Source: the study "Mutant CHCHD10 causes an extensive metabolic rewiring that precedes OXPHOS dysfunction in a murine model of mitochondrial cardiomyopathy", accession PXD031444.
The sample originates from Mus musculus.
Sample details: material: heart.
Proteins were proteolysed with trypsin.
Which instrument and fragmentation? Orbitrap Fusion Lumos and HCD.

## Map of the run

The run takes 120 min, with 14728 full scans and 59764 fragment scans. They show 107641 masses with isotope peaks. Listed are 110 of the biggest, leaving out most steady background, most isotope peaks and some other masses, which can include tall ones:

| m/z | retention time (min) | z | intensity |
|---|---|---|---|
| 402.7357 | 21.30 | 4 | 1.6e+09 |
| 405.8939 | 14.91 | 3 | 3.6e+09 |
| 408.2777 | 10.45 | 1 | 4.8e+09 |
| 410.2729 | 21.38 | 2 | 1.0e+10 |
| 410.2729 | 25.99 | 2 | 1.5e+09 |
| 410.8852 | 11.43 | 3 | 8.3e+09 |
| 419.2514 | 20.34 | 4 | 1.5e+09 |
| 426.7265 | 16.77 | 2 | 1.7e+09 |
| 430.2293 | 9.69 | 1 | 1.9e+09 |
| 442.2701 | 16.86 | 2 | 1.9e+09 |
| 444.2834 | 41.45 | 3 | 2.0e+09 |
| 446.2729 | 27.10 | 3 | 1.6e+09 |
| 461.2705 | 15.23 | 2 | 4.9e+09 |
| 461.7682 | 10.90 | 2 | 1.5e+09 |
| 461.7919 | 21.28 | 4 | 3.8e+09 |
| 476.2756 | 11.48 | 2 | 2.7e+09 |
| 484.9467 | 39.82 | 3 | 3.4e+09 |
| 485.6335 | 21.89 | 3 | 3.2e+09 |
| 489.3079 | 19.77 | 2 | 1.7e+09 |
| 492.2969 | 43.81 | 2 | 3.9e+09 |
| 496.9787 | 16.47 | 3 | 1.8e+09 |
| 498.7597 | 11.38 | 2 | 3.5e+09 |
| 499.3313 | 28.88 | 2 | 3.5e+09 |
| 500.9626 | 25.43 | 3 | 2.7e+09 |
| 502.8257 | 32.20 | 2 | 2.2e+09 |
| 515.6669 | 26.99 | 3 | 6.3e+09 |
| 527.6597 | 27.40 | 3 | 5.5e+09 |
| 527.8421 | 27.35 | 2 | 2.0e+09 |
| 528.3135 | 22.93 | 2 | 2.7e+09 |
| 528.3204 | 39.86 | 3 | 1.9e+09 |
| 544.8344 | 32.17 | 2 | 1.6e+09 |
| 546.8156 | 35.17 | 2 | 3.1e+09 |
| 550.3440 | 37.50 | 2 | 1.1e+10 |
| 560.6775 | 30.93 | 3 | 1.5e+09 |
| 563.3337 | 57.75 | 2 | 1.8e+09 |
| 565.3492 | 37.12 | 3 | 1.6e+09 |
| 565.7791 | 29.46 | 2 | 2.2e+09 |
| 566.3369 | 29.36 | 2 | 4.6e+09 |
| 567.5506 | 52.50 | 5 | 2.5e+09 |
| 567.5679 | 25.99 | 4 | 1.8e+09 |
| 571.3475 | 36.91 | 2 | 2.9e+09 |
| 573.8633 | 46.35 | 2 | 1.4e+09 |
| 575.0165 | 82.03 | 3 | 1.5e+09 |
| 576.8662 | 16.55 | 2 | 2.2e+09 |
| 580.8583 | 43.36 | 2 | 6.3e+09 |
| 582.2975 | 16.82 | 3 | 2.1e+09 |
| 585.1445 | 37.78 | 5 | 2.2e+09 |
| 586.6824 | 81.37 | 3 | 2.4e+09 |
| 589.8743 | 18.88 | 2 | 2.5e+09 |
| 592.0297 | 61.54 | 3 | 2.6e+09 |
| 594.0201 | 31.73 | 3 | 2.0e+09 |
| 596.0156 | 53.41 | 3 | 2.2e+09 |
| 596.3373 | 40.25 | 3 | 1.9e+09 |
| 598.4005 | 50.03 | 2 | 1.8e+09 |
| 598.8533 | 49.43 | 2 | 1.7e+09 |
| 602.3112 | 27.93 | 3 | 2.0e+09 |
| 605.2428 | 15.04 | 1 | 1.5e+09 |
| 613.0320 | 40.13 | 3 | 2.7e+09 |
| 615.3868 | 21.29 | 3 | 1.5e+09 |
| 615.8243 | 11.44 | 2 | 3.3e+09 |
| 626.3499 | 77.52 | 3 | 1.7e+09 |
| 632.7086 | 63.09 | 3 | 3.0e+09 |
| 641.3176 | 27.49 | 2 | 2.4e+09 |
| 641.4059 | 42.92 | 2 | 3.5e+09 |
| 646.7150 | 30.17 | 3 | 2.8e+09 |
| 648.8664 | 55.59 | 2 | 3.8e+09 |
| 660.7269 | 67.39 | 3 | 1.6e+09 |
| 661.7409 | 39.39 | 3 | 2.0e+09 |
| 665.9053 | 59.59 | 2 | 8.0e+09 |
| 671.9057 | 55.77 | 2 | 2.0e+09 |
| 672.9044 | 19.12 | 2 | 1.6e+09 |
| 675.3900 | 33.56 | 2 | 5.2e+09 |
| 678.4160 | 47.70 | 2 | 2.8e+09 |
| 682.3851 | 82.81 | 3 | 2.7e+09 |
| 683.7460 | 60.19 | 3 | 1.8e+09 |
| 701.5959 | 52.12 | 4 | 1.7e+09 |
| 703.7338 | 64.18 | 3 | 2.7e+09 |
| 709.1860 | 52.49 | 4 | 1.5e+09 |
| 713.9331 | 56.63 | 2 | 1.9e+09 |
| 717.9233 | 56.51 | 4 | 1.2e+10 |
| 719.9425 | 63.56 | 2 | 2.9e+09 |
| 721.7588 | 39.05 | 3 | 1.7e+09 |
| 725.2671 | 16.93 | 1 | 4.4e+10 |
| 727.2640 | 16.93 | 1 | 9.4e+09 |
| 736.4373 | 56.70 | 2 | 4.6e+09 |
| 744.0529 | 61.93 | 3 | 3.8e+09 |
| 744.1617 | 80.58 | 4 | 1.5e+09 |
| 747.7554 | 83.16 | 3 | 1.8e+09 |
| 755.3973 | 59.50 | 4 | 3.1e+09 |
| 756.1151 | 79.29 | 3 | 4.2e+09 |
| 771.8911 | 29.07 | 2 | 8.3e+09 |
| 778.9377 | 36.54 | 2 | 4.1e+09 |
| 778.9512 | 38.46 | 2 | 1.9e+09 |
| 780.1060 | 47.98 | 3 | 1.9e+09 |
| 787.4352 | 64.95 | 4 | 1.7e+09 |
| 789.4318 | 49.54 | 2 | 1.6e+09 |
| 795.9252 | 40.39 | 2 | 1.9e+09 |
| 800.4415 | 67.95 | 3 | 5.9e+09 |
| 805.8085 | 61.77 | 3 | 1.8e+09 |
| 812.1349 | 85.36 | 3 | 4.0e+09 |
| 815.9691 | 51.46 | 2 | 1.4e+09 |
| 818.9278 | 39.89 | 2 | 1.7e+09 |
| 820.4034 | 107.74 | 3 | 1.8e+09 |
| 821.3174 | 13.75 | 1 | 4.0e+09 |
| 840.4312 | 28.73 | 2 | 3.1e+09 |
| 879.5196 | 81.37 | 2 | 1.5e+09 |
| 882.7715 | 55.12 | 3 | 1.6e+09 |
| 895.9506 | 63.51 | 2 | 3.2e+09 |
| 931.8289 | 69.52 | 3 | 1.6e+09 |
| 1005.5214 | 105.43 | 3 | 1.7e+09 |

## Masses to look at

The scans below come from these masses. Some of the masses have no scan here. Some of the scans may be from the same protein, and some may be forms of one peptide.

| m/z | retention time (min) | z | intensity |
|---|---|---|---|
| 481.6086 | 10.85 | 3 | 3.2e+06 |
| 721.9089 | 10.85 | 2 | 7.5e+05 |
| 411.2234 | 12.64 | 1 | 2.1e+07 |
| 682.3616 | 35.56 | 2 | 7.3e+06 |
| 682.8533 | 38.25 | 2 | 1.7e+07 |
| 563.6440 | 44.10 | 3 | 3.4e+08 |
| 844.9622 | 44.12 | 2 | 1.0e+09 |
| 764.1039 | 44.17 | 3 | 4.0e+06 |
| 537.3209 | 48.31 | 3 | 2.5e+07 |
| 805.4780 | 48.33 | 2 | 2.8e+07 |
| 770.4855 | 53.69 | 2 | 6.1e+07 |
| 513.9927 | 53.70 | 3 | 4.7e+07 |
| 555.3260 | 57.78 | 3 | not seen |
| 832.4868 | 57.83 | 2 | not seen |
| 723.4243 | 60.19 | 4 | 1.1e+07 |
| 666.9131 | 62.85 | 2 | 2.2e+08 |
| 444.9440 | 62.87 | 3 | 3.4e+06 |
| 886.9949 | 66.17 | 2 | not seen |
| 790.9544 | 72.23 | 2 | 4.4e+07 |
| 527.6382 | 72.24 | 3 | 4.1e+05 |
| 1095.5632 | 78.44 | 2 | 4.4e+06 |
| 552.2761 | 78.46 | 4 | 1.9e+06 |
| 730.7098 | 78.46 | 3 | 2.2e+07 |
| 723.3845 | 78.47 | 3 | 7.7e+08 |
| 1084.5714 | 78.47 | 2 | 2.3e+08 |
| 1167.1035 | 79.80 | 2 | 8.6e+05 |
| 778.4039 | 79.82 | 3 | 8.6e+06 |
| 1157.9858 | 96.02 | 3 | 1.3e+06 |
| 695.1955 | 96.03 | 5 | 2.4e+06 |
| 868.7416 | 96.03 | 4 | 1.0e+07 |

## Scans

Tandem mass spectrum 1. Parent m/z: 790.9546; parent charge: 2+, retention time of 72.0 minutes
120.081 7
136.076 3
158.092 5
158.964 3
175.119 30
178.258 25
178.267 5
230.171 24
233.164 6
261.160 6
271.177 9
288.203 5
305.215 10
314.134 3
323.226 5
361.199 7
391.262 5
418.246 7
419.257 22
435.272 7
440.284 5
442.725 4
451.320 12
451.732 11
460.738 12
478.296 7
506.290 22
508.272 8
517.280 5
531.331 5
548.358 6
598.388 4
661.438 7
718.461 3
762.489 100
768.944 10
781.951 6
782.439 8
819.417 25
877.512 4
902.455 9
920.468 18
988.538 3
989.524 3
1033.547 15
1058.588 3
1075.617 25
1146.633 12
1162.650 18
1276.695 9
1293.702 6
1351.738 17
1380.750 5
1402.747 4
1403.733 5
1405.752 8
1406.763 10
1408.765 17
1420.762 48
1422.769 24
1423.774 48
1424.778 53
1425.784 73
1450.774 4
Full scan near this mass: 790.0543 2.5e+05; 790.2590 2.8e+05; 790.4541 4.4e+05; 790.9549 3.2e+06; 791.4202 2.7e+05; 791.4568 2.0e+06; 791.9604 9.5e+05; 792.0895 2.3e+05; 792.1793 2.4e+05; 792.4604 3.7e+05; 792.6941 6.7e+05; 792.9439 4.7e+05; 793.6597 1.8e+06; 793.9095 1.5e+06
Candidate sequences:
- [TMTpro]-NSPTDTILFIR - 0.99
Fragment ions: 762.489: y6; 175.119: y1; 1075.617: y9; 819.417: b5; 419.257: b1; 506.290: b2; 920.468: b6; 1162.650: y10; 1033.547: b7; 1146.633: b8; 305.215: intact tag; 902.455: b6-H2O; 271.177: y2-NH3; 782.439: precursor-NH3++; 478.296: a2; 435.272: y3; 661.438: y5; 120.081: Imm-F; 418.246: y3-NH3; 781.951: precursor-H2O++; 261.160: int LF; 1293.702: b9; 548.358: y4; 233.164: int LF-CO; 158.092: y1-NH3; 531.331: y4-NH3; 288.203: y2; 391.262: a1; 877.512: y7; 314.134: int PTD; 1058.588: y9-NH3

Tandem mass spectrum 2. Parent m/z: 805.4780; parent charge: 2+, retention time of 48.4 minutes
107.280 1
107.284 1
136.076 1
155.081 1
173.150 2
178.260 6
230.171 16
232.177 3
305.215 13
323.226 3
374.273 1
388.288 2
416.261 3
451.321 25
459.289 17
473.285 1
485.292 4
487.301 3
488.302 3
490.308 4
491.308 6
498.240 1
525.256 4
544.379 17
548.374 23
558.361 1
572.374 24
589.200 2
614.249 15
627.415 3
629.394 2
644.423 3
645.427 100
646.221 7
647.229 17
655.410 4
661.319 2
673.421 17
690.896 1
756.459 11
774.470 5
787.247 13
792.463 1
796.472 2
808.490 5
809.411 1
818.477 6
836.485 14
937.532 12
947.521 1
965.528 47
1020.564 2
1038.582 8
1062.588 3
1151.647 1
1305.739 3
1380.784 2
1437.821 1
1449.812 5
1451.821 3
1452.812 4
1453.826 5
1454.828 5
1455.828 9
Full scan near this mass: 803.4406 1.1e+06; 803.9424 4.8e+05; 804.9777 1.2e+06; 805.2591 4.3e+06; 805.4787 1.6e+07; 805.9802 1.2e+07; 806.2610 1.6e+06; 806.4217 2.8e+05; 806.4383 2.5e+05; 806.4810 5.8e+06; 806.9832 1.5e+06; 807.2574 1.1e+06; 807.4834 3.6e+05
Candidate sequences:
- [TMTpro]-PGITYEPPK[TMTpro] - 0.99
Fragment ions: 645.427: y3; 965.528: b6; 451.321: y1; 572.374: b3; 548.374: y2; 459.289: b2; 673.421: b4; 544.379: a3; 836.485: b5; 305.215: intact tag; 937.532: y5; 756.459: y4-H2O; 1038.582: y6; 818.477: b5-H2O; 808.490: a5; 774.470: y4; 655.410: b4-H2O; 627.415: y3-H2O; 1062.588: b7; 796.472: precursor-H2O++; 1020.564: y6-H2O; 947.521: b6-H2O; 136.076: Imm-Y; 374.273: a1

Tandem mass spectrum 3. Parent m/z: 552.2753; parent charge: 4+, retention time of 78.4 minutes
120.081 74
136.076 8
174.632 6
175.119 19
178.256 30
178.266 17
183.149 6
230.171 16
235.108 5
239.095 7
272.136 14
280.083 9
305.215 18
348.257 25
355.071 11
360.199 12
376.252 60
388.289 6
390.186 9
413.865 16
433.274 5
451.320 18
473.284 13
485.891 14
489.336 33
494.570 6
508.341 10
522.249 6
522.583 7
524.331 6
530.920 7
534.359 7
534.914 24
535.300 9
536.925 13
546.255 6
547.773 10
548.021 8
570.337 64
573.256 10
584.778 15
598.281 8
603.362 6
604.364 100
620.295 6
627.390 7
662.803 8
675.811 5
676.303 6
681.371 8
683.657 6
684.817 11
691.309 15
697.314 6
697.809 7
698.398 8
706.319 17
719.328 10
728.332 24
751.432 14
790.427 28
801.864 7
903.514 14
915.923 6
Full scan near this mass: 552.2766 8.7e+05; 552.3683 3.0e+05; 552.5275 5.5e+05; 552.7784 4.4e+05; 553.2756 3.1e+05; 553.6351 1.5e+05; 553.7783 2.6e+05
Candidate sequences: unknown

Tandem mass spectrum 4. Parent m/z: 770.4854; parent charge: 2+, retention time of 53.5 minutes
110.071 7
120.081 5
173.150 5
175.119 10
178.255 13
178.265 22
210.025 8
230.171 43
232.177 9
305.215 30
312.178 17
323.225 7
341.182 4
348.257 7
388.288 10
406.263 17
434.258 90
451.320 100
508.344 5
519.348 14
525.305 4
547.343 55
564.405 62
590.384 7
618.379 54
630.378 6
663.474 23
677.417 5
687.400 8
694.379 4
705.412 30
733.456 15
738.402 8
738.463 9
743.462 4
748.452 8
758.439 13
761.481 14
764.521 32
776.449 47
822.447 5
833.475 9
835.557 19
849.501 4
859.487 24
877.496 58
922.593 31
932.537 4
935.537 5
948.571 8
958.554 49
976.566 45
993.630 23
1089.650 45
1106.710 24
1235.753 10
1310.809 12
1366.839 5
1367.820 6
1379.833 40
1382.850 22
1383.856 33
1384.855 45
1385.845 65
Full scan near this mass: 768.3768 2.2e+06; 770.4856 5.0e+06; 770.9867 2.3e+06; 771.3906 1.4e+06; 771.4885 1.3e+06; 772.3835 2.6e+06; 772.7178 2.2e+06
Candidate sequences:
- [TMTpro]-ELASATVIK[TMTpro] - 0.99
Fragment ions: 451.320: y1; 434.258: b1; 564.405: y2; 877.496: b6; 547.343: b2; 618.379: b3; 958.554: b7-H2O; 776.449: b5; 1089.650: b8; 976.566: b7; 764.521: y4; 922.593: y6; 305.215: intact tag; 705.412: b4; 1106.710: y8; 859.487: b6-H2O; 663.474: y3; 993.630: y7; 835.557: y5; 406.263: a1; 761.481: precursor-H2O++; 519.348: a2; 758.439: b5-H2O; 948.571: a7; 748.452: a5; 687.400: b4-H2O; 590.384: a3; 677.417: a4; 849.501: a6

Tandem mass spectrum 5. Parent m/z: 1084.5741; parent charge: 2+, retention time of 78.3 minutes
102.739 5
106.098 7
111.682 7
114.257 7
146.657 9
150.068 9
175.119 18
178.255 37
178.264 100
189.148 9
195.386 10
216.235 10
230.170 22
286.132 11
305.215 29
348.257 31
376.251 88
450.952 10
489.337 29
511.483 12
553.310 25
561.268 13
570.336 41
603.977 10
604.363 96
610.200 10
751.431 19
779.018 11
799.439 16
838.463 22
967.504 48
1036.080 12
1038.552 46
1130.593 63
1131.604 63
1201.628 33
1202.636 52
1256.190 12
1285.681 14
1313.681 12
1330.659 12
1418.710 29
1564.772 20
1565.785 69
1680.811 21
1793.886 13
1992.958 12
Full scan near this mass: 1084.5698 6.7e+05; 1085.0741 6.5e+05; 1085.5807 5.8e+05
Candidate sequences:
- [TMTpro]-ALDFSEAPSFTQPLANR - 0.99
Fragment ions: 604.363: b3; 376.251: b1; 1130.593: y10; 1131.604: y10 M+1; 967.504: b6; 570.336: y5; 1201.628: y11; 348.257: a1; 489.337: b2; 305.215: intact tag; 553.310: y5-NH3; 838.463: b5; 1564.772: y14; 751.431: b4; 175.119: y1; 799.439: y7; 561.268: int PSFTQ

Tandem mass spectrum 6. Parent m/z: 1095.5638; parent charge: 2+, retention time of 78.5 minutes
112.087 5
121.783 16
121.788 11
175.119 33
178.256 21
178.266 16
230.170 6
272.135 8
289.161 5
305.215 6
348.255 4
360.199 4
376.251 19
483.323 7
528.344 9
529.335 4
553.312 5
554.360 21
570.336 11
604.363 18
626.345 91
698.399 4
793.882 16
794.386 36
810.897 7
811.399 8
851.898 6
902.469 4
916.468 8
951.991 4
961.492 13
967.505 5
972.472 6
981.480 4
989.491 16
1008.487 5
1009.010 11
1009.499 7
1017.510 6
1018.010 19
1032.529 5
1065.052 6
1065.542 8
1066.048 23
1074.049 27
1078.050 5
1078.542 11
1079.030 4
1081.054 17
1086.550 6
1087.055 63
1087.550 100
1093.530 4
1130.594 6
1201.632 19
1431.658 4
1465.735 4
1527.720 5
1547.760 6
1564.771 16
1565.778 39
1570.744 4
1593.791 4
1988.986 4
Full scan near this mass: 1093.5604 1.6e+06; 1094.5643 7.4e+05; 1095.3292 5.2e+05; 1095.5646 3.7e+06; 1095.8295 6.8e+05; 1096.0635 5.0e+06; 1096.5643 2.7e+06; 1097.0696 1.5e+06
Relative to scan 5, the neutral mass is about 21.98 Da heavier. The peaks in common include that scan's b1, y1, y5, y10, y11 and y14. Moved by the same mass: that scan's b3 to 626.345, b6 to 989.491.
Candidate sequences:
- [TMTpro]-ALDFSEAPSFTQPLANR plus a sodium ion in place of a proton (+21.982 Da), site not determined - 0.90
Fragment ions: 1087.550: precursor-NH3++ M+1; 626.345: b3; 1087.055: precursor-NH3++; 175.119: y1; 376.251: b1; 1201.632: y11; 1564.771: y14; 989.491: b6; 961.492: a6; 570.336: y5; 272.135: y2-NH3; 1086.550: precursor-H2O++; 1130.594: y10; 1547.760: y14-NH3; 305.215: intact tag; 553.312: y5-NH3; 289.161: y2; 112.087: Imm-R-NH3; 360.199: y3; 698.399: y6; 348.255: a1

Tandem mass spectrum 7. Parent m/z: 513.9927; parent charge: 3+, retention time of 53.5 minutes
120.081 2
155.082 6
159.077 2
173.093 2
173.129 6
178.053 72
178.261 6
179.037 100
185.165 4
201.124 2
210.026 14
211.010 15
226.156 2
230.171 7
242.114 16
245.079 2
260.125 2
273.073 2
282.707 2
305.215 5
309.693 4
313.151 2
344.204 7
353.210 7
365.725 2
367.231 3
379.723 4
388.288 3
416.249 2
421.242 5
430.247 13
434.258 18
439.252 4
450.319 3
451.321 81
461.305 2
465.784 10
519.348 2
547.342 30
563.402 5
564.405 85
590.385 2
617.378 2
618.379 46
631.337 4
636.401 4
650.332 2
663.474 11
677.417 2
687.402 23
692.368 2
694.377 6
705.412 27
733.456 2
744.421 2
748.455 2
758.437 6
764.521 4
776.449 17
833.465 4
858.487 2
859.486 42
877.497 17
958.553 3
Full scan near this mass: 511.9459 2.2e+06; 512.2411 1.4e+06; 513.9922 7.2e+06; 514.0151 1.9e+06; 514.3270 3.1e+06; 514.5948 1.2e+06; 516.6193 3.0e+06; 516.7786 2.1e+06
Same neutral mass as scan 4, in a different charge state and at about the same time. Recurring here: scan 4's b3, b4, b5, b6, y1, y2, y3 and y4.
Candidate sequences:
- [TMTpro]-ELASATVIK[TMTpro] - 0.99
Fragment ions: 564.405: y2; 451.321: y1; 618.379: b3; 859.486: b6-H2O; 547.342: b2; 705.412: b4; 687.402: b4-H2O; 434.258: b1; 776.449: b5; 877.497: b6; 242.114: int SAT-H2O; 663.474: y3; 758.437: b5-H2O; 155.082: int AT-H2O; 173.129: int TV-CO; 305.215: intact tag; 764.521: y4; 958.553: b7-H2O; 748.455: a5; 590.385: a3; 282.707: y2++; 201.124: int TV; 173.093: int AT; 519.348: a2; 159.077: int AS; 260.125: int SAT; 677.417: a4

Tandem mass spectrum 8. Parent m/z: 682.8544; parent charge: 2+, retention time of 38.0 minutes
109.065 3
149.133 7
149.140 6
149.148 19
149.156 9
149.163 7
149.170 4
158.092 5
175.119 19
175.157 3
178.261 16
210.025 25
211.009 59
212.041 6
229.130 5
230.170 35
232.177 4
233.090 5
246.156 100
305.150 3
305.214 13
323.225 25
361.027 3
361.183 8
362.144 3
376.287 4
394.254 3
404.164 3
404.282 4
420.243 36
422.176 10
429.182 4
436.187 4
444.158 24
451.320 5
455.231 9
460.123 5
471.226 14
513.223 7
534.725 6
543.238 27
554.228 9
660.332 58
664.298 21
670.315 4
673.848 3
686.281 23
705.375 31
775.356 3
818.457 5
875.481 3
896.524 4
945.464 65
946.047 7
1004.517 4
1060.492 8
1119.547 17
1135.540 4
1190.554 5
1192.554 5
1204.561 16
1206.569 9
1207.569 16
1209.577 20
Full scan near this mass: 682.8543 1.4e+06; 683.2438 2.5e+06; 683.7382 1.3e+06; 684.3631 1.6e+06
Candidate sequences:
- [TMTpro]-N[Deamidated]GLDLGEDAR - 0.99
Fragment ions: 246.156: y2; 945.464: y9; 660.332: y6; 420.243: b1; 705.375: b4; 175.119: y1; 1119.547: b8; 305.214: intact tag; 361.183: y3; 229.130: y2-NH3; 818.457: b5; 158.092: y1-NH3; 1004.517: b7; 673.848: precursor-H2O++; 775.356: y7; 875.481: b6

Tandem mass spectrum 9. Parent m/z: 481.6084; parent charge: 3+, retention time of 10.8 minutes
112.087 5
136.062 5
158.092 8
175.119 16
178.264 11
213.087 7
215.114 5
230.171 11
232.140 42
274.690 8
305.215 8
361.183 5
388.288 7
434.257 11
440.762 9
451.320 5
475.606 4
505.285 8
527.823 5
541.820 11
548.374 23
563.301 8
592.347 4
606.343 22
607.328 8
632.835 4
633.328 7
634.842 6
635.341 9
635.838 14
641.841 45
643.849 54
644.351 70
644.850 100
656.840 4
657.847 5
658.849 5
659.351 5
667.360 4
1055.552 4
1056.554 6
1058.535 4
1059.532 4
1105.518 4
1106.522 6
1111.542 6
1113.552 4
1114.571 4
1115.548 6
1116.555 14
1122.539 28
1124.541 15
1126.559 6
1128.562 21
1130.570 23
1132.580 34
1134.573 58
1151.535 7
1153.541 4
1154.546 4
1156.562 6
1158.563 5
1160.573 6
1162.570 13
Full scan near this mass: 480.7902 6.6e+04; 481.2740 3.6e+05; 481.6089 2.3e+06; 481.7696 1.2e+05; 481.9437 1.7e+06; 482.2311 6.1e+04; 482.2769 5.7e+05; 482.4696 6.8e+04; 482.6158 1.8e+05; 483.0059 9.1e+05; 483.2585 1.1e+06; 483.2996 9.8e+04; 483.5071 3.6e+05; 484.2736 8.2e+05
Candidate sequences:
- [TMTpro]-EESK[TMTpro]EGR - 0.99
Fragment ions: 232.140: y2; 606.343: b5++; 175.119: y1; 434.257: b1; 541.820: b4++; 440.762: y5++; 563.301: b2; 305.215: intact tag; 505.285: y6++; 158.092: y1-NH3; 112.087: Imm-R-NH3; 361.183: y3; 215.114: y2-NH3; 475.606: precursor-H2O+++

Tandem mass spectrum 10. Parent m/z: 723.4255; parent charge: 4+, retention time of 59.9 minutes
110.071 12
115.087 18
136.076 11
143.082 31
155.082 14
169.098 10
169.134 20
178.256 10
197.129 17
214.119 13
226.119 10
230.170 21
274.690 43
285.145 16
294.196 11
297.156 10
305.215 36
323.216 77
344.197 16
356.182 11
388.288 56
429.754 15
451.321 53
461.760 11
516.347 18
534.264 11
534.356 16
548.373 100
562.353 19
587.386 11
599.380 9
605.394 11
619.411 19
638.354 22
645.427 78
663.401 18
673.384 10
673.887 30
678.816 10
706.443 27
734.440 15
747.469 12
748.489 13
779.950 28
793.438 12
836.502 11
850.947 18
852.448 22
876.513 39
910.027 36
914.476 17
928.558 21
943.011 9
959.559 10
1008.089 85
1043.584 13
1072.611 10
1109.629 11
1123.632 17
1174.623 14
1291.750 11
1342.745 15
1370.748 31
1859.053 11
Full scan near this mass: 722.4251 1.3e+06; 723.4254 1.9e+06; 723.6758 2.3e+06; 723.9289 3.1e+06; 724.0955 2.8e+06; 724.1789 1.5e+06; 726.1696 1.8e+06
Compared with scan 2, the neutral mass is about 1280.73 Da heavier. Shared peaks include scan 2's y1, y2 and y3.
Candidate sequences:
- AAATK[TMTpro]EPVFIPRPGITYEPPK[TMTpro] - 0.99
Fragment ions: 548.373: y2; 1008.089: y15++; 645.427: y3; 323.216: y3++; 451.321: y1; 274.690: y2++; 876.513: b6; 910.027: y13++; 305.215: intact tag; 143.082: b2; 779.950: y11++; 169.134: int PV-CO; 562.353: int K[TMTpro]E; 663.401: int TK[TMTpro]E; 115.087: a2; 516.347: int TK[TMTpro]-H2O; 197.129: int PV; 1123.632: b18++; 534.356: int TK[TMTpro]; 344.197: int PVF; 734.440: int ATK[TMTpro]E; 429.754: b6-H2O++; 155.082: int PG; 214.119: b3; 747.469: b5; 587.386: int ATK[TMTpro]-H2O; 605.394: int ATK[TMTpro]; 136.076: Imm-Y; 959.559: y14++; 297.156: b4-H2O

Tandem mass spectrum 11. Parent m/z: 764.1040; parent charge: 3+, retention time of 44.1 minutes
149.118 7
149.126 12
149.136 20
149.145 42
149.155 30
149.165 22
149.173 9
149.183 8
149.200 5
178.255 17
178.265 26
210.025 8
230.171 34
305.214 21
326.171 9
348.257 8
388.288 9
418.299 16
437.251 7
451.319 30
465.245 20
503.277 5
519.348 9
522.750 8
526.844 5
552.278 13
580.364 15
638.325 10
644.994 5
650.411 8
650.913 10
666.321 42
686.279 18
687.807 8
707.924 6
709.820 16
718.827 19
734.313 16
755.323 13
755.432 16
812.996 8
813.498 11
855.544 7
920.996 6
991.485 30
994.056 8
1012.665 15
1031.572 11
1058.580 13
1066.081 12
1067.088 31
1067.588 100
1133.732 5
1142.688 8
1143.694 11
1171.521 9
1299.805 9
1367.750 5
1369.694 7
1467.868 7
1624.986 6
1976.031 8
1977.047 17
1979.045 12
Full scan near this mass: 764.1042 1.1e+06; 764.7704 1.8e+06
Candidate sequences:
- [TMTpro]-C[Carbamidomethyl]SNPLDTSVK[TMTpro]EK[TMTpro] - 0.99
Fragment ions: 666.321: b3; 991.485: b6; 451.319: y1; 305.214: intact tag; 465.245: b1; 1012.665: y3; 580.364: y2; 552.278: b2; 813.498: y9++ M+1; 638.325: a3; 650.913: y6++ M+1; 1299.805: y6; 326.171: int PLD; 812.996: y9++; 650.411: y6++; 437.251: a1; 1624.986: y9; 707.924: y7++

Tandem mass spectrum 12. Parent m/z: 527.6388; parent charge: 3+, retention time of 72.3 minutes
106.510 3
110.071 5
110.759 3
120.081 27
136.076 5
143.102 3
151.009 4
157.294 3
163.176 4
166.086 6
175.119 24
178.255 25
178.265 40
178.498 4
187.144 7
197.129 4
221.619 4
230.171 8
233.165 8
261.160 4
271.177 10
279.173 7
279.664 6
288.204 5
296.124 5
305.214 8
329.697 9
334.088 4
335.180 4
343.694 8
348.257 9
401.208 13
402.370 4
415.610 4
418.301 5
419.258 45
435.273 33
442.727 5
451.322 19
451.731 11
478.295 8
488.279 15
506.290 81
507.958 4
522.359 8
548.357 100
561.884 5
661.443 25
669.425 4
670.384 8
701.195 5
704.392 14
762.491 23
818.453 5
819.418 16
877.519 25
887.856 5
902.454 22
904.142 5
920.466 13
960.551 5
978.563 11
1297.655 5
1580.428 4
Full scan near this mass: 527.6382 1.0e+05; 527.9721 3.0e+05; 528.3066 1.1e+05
Same neutral mass as scan 1, at another charge and at about the same time. The peaks in common include scan 1's b6, y1, y2, y3, y4, y5, y6 and y7.
Candidate sequences:
- [TMTpro]-NSPTDTILFIR - 0.99
Fragment ions: 548.357: y4; 506.290: b2; 419.258: b1; 435.273: y3; 120.081: Imm-F; 877.519: y7; 661.443: y5; 175.119: y1; 762.491: y6; 902.454: b6-H2O; 819.418: b5; 488.279: b2-H2O; 704.392: b4; 920.466: b6; 978.563: y8; 271.177: y2-NH3; 233.165: int LF-CO; 478.295: a2; 305.214: intact tag; 288.204: y2; 960.551: y8-H2O; 261.160: int LF

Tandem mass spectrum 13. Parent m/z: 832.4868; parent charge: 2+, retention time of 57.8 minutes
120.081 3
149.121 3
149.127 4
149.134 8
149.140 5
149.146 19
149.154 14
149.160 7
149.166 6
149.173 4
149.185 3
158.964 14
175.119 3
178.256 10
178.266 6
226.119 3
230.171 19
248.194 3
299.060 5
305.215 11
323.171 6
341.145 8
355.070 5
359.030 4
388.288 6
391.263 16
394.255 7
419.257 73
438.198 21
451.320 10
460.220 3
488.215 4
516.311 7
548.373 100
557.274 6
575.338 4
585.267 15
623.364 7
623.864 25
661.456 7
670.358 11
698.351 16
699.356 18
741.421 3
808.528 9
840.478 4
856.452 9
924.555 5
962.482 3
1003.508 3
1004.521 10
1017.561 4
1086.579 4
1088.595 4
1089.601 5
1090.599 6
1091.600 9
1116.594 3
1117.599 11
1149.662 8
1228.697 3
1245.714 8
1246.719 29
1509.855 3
Candidate sequences:
- [TMTpro]-NPPQDFLPK[TMTpro] - 0.99
Fragment ions: 548.373: y2; 419.257: b1; 438.198: int PPQD; 698.351: int PPQDFL; 391.263: a1; 585.267: int PPQDF; 305.215: intact tag; 451.320: y1; 808.528: y4; 856.452: b5; 1245.714: y8; 341.145: int PQD; 623.364: y8++; 516.311: b2; 661.456: y3; 323.171: int PPQ; 488.215: int PQDF; 1228.697: y8-NH3; 1003.508: b6; 741.421: b4; 1116.594: b7; 120.081: Imm-F

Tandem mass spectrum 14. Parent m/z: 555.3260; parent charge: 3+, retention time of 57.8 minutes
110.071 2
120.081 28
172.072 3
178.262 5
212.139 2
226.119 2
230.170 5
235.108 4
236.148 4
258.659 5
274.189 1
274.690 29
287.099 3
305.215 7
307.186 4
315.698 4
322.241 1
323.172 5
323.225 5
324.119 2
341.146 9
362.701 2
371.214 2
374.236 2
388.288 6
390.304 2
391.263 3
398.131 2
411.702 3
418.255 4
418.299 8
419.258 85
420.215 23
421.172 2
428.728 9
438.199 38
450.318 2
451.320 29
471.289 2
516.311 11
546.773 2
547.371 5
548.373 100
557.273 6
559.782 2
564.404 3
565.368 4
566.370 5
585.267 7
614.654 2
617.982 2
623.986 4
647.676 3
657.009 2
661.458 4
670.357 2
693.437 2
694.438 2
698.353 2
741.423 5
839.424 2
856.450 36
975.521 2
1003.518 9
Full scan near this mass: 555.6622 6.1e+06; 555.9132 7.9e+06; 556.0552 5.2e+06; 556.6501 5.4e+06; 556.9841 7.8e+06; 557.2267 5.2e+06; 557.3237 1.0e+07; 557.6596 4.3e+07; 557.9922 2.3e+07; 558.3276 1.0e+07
The same neutral mass as scan 13, at another charge and at about the same time. Recurring here: that scan's b1, b2, b4, b5, b6, y1, y2 and y3.
Candidate sequences:
- [TMTpro]-NPPQDFLPK[TMTpro] - 0.99
Fragment ions: 548.373: y2; 419.258: b1; 438.199: int PPQD; 856.450: b5; 451.320: y1; 274.690: y2++; 120.081: Imm-F; 516.311: b2; 1003.518: b6; 341.146: int PQD; 305.215: intact tag; 585.267: int PPQDF; 323.172: int PPQ; 741.423: b4; 661.458: y3; 391.263: a1; 698.353: int PPQDFL; 839.424: b5-NH3; 975.521: a6; 226.119: int PQ

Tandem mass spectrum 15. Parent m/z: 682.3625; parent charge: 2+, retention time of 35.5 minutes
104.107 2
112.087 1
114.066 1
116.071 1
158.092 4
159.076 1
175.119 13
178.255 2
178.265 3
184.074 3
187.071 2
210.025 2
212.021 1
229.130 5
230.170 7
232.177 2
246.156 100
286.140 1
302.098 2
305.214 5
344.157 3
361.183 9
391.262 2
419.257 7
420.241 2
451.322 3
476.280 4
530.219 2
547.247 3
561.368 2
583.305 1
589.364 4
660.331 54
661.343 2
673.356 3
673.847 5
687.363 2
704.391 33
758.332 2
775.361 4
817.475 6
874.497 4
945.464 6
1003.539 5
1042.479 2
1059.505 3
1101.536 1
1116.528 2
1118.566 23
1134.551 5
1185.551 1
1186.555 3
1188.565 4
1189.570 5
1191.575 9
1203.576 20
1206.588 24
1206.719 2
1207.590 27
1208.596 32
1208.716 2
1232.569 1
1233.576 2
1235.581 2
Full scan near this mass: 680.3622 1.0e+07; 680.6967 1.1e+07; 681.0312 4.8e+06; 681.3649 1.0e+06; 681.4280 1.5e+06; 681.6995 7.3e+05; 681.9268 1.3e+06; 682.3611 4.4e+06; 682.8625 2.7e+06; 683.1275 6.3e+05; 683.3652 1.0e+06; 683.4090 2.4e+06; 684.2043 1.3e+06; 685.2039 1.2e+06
Relative to scan 8, this peptide measures about 0.98 Da lighter. Recurring here: that scan's y1, y2, y3, y6, y7 and y9. Moved by the same mass: that scan's b1 to 419.257, b4 to 704.391, b5 to 817.475, b6 to 874.497, b7 to 1003.539.
Candidate sequences:
- [TMTpro]-NGLDLGEDAR - 0.99
Fragment ions: 246.156: y2; 660.331: y6; 704.391: b4; 1118.566: b8; 175.119: y1; 361.183: y3; 419.257: b1; 945.464: y9; 817.475: b5; 673.847: precursor-NH3++; 1003.539: b7; 229.130: y2-NH3; 305.214: intact tag; 476.280: b2; 158.092: y1-NH3; 775.361: y7; 589.364: b3; 874.497: b6; 547.247: y5; 673.356: precursor-H2O++; 344.157: y3-NH3; 561.368: a3; 758.332: y7-NH3; 187.071: int GE; 302.098: int GED; 530.219: y5-NH3; 391.262: a1; 687.363: b4-NH3; 159.076: int GE-CO; 112.087: Imm-R-NH3; 1101.536: b8-NH3; 286.140: int GLD

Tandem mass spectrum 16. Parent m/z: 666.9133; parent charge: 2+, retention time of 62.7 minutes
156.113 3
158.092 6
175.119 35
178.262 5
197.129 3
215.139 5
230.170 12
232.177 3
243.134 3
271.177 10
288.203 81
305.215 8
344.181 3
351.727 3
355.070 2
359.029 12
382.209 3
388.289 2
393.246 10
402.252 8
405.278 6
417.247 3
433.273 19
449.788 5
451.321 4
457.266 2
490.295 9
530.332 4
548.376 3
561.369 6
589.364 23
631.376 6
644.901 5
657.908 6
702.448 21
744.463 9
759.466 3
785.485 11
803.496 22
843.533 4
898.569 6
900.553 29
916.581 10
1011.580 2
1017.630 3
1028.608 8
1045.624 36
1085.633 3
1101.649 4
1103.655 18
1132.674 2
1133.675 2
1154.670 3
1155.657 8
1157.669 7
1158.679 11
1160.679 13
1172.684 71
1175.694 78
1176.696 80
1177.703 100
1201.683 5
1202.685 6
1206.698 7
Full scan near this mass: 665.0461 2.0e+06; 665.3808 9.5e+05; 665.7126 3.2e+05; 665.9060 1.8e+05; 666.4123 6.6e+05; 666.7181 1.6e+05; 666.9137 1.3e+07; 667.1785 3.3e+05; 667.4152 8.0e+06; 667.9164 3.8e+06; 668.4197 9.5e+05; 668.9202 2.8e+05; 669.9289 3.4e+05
Candidate sequences:
- [TMTpro]-QGVLTLEIR - 0.99
Fragment ions: 288.203: y2; 1045.624: b7; 175.119: y1; 900.553: y8; 589.364: b3; 803.496: b5; 702.448: b4; 433.273: b1; 785.485: b5-H2O; 916.581: b6; 271.177: y2-NH3; 490.295: b2; 744.463: y6; 305.215: intact tag; 561.369: a3; 898.569: b6-H2O; 405.278: a1; 631.376: y5; 158.092: y1-NH3; 657.908: precursor-H2O++; 215.139: int LT; 843.533: y7; 530.332: y4; 243.134: int LE; 197.129: int LT-H2O; 417.247: y3; 1017.630: a7; 344.181: int TLE; 457.266: int LTLE

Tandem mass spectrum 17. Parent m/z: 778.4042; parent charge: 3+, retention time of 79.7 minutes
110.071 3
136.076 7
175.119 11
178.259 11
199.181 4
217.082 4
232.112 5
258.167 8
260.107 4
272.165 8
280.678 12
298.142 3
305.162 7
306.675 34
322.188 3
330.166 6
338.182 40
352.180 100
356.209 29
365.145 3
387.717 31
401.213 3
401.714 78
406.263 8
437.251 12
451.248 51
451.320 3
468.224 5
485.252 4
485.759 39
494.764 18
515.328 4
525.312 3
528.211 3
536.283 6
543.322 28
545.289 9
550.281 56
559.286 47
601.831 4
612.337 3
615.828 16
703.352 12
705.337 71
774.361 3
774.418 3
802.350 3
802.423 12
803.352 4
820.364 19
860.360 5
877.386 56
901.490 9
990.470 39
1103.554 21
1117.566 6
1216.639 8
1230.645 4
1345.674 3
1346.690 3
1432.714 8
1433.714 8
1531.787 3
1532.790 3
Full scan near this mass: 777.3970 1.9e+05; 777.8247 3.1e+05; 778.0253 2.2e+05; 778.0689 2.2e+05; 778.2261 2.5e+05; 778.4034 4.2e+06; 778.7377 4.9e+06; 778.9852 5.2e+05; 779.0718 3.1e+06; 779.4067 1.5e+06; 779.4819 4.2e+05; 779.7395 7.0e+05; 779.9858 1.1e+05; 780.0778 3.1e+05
Candidate sequences:
- [TMTpro]-THC[Carbamidomethyl]VVSELIIGN[Deamidated]GYYFR - 0.99
Fragment ions: 352.180: b3++; 401.714: b4++; 705.337: y5; 877.386: y7; 550.281: b7-H2O++; 451.248: b5++; 559.286: b7++; 990.470: y8; 485.759: b6-H2O++; 543.322: b2; 1103.554: y9; 820.364: y6; 494.764: b6++; 615.828: b8++; 703.352: b3; 802.423: b4; 175.119: y1; 901.490: b5; 1433.714: y12 M+1; 1216.639: y10; 406.263: b1; 1432.714: y12; 272.165: b2++; 136.076: Imm-Y; 305.162: y2-NH3; 1117.566: b7; 330.166: int SEL; 860.360: y7-NH3; 468.224: y3-NH3; 232.112: int C[Carbamidomethyl]V-CO; 485.252: y3; 515.328: a2; 217.082: int SE; 260.107: int C[Carbamidomethyl]V; 1230.645: b8; 1532.790: y13 M+1; 525.312: b2-H2O; 322.188: y2; 110.071: Imm-H; 1531.787: y13; 1345.674: y11

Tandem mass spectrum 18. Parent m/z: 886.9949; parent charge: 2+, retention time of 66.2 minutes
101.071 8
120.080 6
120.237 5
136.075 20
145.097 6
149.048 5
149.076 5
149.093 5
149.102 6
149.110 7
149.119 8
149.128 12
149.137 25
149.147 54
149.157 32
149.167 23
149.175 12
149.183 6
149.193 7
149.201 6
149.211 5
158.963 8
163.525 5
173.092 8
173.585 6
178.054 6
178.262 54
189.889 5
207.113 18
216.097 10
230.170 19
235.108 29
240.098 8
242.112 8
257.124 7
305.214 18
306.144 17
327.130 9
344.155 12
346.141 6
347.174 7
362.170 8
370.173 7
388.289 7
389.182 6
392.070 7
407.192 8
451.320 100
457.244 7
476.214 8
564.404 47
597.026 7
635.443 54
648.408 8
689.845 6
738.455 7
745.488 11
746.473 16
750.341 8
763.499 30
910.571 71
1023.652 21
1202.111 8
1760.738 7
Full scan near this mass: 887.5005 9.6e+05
Candidate sequences:
- AYATSQQIFQAIK[TMTpro] - 0.99
Fragment ions: 451.320: y1; 910.571: y5; 635.443: y3; 564.404: y2; 763.499: y4; 235.108: b2; 1023.652: y6; 136.075: Imm-Y; 305.214: intact tag; 207.113: a2; 306.144: b3; 746.473: y4-NH3; 344.155: int SQQ; 745.488: y4-H2O; 216.097: int SQ; 173.092: int AT; 407.192: b4; 476.214: b5-H2O; 750.341: b7; 101.071: Imm-Q; 347.174: int FQA; 457.244: int SQQI; 257.124: int QQ; 145.097: int AT-CO; 389.182: b4-H2O; 120.080: Imm-F

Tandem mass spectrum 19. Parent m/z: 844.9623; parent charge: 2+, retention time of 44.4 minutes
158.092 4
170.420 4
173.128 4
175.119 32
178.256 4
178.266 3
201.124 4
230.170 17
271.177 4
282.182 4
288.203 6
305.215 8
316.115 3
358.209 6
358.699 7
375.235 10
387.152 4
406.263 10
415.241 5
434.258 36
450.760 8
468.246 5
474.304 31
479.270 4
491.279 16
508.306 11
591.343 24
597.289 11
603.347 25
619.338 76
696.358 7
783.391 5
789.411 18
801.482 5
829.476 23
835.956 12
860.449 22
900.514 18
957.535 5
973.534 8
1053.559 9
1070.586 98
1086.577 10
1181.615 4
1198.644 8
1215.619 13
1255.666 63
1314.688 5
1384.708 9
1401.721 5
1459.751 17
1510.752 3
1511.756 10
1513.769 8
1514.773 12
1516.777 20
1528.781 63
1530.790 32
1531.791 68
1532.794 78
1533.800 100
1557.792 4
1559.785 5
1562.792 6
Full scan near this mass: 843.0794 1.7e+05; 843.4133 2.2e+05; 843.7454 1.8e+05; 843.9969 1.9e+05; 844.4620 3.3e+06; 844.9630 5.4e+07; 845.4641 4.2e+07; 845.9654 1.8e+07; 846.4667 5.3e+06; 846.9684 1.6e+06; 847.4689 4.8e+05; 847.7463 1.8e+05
Candidate sequences:
- [TMTpro]-EGQPLAGEEVSIR - 0.99
Fragment ions: 1070.586: y10; 619.338: b3; 1255.666: y12; 434.258: b1; 175.119: y1; 474.304: y4; 603.347: y5; 591.343: a3; 829.476: b5; 860.449: y8; 900.514: b6; 789.411: y7; 491.279: b2; 1215.619: b9; 835.956: precursor-H2O++; 597.289: int PLAGEE; 375.235: y3; 406.263: a1; 1086.577: b8; 1053.559: y10-NH3; 305.215: intact tag; 973.534: y9; 1198.644: y11; 288.203: y2; 358.209: y3-NH3; 1314.688: b10; 468.246: int PLAGE; 801.482: a5; 1401.721: b11; 957.535: b7; 271.177: y2-NH3; 282.182: int PLA; 387.152: int AGEE; 158.092: y1-NH3; 173.128: int SI-CO; 201.124: int SI; 1181.615: y11-NH3; 316.115: int GEE

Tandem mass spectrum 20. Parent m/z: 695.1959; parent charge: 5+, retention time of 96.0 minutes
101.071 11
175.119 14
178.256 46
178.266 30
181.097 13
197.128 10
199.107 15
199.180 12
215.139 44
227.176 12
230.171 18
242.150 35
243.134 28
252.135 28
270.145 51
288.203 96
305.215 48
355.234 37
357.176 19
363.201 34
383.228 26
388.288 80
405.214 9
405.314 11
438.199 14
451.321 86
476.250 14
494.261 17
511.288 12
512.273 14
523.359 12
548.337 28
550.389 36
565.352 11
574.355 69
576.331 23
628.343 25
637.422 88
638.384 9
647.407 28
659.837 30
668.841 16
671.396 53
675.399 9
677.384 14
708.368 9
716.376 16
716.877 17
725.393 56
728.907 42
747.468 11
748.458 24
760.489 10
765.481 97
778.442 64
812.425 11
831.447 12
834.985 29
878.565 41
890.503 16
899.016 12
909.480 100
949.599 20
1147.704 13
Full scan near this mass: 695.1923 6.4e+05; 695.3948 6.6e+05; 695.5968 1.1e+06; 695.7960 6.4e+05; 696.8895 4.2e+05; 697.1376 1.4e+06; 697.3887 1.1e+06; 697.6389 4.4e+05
Candidate sequences:
- IENMEDK[TMTpro]ATLILQIVDK[TMTpro]PSPPQDIR - 0.99
Fragment ions: 909.480: y8; 288.203: y2; 778.442: y11++; 725.393: y6; 671.396: y9++; 305.215: intact tag; 215.139: a2; 728.907: y10++; 355.234: int ILQ; 363.201: y6++; 659.837: b9-H2O++; 834.985: y12++; 243.134: b2; 647.407: int VDK[TMTpro]; 628.343: y5; 357.176: b3; 716.877: b10-H2O++ M+1; 716.376: b10-H2O++; 668.841: b9++; 890.503: y13-NH3++; 677.384: int EDK[TMTpro]; 438.199: int PPQD; 175.119: y1; 899.016: y13++; 812.425: y7; 101.071: Imm-Q; 760.489: int IVDK[TMTpro]; 708.368: y6-NH3

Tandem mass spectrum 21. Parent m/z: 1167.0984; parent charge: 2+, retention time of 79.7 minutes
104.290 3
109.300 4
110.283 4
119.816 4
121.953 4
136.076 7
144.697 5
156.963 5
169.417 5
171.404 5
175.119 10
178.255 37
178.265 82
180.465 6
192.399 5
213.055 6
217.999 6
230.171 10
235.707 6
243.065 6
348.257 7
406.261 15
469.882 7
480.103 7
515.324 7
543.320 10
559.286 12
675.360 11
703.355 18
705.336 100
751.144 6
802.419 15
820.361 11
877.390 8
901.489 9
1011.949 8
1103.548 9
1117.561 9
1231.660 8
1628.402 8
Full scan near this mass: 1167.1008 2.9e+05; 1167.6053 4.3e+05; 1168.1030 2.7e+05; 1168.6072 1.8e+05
Same neutral mass as scan 17, in a different charge state and at about the same time. Shared peaks include that scan's b4, b5, b7, y1, y5, y6, y7 and y9.
Candidate sequences:
- [TMTpro]-THC[Carbamidomethyl]VVSELIIGN[Deamidated]GYYFR - 0.99
Fragment ions: 705.336: y5; 703.355: b3; 802.419: b4; 406.261: b1; 820.361: y6; 675.360: a3; 175.119: y1; 543.320: b2; 1103.548: y9; 901.489: b5; 1117.561: b7; 877.390: y7; 136.076: Imm-Y; 515.324: a2

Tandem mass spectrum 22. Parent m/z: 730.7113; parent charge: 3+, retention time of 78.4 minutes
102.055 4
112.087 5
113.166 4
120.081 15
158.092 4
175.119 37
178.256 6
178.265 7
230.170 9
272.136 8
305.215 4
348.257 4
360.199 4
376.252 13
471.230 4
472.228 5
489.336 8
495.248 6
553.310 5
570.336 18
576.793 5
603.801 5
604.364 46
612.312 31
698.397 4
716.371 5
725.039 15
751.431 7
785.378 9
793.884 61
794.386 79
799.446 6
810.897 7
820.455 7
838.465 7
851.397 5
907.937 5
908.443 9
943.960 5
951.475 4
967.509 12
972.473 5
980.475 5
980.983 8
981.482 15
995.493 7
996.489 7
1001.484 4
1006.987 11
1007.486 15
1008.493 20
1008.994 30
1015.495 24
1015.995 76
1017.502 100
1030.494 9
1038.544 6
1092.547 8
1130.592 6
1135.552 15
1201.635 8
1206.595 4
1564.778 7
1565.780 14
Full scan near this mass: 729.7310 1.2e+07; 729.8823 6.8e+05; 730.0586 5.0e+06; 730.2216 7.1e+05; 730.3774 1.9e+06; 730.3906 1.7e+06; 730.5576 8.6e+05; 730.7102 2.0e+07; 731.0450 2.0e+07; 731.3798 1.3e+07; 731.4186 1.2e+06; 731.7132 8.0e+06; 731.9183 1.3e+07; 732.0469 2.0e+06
Candidate sequences: unassigned

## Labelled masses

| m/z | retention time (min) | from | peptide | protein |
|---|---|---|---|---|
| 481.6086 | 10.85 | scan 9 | [TMTpro]-EESK[TMTpro]EGR | Apool |
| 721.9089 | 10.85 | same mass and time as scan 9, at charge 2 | [TMTpro]-EESK[TMTpro]EGR | Apool |
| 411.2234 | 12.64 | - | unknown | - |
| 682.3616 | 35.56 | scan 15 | [TMTpro]-NGLDLGEDAR | Mybpc3 |
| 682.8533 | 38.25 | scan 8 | [TMTpro]-N[Deamidated]GLDLGEDAR | Mybpc3 |
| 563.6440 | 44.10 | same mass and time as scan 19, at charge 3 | [TMTpro]-EGQPLAGEEVSIR | Mybpc3 |
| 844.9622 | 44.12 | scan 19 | [TMTpro]-EGQPLAGEEVSIR | Mybpc3 |
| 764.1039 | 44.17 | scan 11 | [TMTpro]-C[Carbamidomethyl]SNPLDTSVK[TMTpro]EK[TMTpro] | Ctps1 |
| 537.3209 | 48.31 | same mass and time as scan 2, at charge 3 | [TMTpro]-PGITYEPPK[TMTpro] | Mybpc3 |
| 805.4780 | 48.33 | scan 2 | [TMTpro]-PGITYEPPK[TMTpro] | Mybpc3 |
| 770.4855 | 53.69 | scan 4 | [TMTpro]-ELASATVIK[TMTpro] | Apool |
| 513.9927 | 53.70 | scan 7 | [TMTpro]-ELASATVIK[TMTpro] | Apool |
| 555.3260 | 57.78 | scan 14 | [TMTpro]-NPPQDFLPK[TMTpro] | Apool |
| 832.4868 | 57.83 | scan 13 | [TMTpro]-NPPQDFLPK[TMTpro] | Apool |
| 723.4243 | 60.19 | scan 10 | AAATK[TMTpro]EPVFIPRPGITYEPPK[TMTpro] | Mybpc3 |
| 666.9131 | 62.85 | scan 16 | [TMTpro]-QGVLTLEIR | Mybpc3 |
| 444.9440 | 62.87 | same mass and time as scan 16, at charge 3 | [TMTpro]-QGVLTLEIR | Mybpc3 |
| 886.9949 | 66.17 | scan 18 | AYATSQQIFQAIK[TMTpro] | Apool |
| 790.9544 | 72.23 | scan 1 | [TMTpro]-NSPTDTILFIR | Mybpc3 |
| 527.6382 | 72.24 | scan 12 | [TMTpro]-NSPTDTILFIR | Mybpc3 |
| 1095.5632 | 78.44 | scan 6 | [TMTpro]-ALDFSEAPSFTQPLANR plus a sodium ion in place of a proton (+21.982 Da), site not determined | Mybpc3 |
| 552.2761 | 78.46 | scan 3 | unknown | - |
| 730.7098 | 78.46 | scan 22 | unknown | - |
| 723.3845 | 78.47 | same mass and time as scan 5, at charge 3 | [TMTpro]-ALDFSEAPSFTQPLANR | Mybpc3 |
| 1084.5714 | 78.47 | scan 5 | [TMTpro]-ALDFSEAPSFTQPLANR | Mybpc3 |
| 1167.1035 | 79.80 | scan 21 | [TMTpro]-THC[Carbamidomethyl]VVSELIIGN[Deamidated]GYYFR | Mybpc3 |
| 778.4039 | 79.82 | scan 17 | [TMTpro]-THC[Carbamidomethyl]VVSELIIGN[Deamidated]GYYFR | Mybpc3 |
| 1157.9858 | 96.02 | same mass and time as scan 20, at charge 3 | IENMEDK[TMTpro]ATLILQIVDK[TMTpro]PSPPQDIR | Mybpc3 |
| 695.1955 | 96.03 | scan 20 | IENMEDK[TMTpro]ATLILQIVDK[TMTpro]PSPPQDIR | Mybpc3 |
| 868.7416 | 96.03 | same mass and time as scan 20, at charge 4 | IENMEDK[TMTpro]ATLILQIVDK[TMTpro]PSPPQDIR | Mybpc3 |

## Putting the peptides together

- Scans 1, 2, 5, 6, 8, 10, 12, 15, 16, 17, 19, 20 and 21: 9 peptides of Myosin-binding protein C, cardiac-type (Mybpc3, O70468). These scans cover residues 1006-1029, 1045-1069, 1118-1134, 1147-1167, 1170-1186, 1213-1222 and 1229-1237 of its 1270 residues.
- Scans 4, 7, 9, 13, 14 and 18: 4 peptides of MICOS complex subunit Mic27 (Apool, Q78IK4). These scans cover residues 106-114, 168-180, 197-203 and 223-231 of its 265 residues.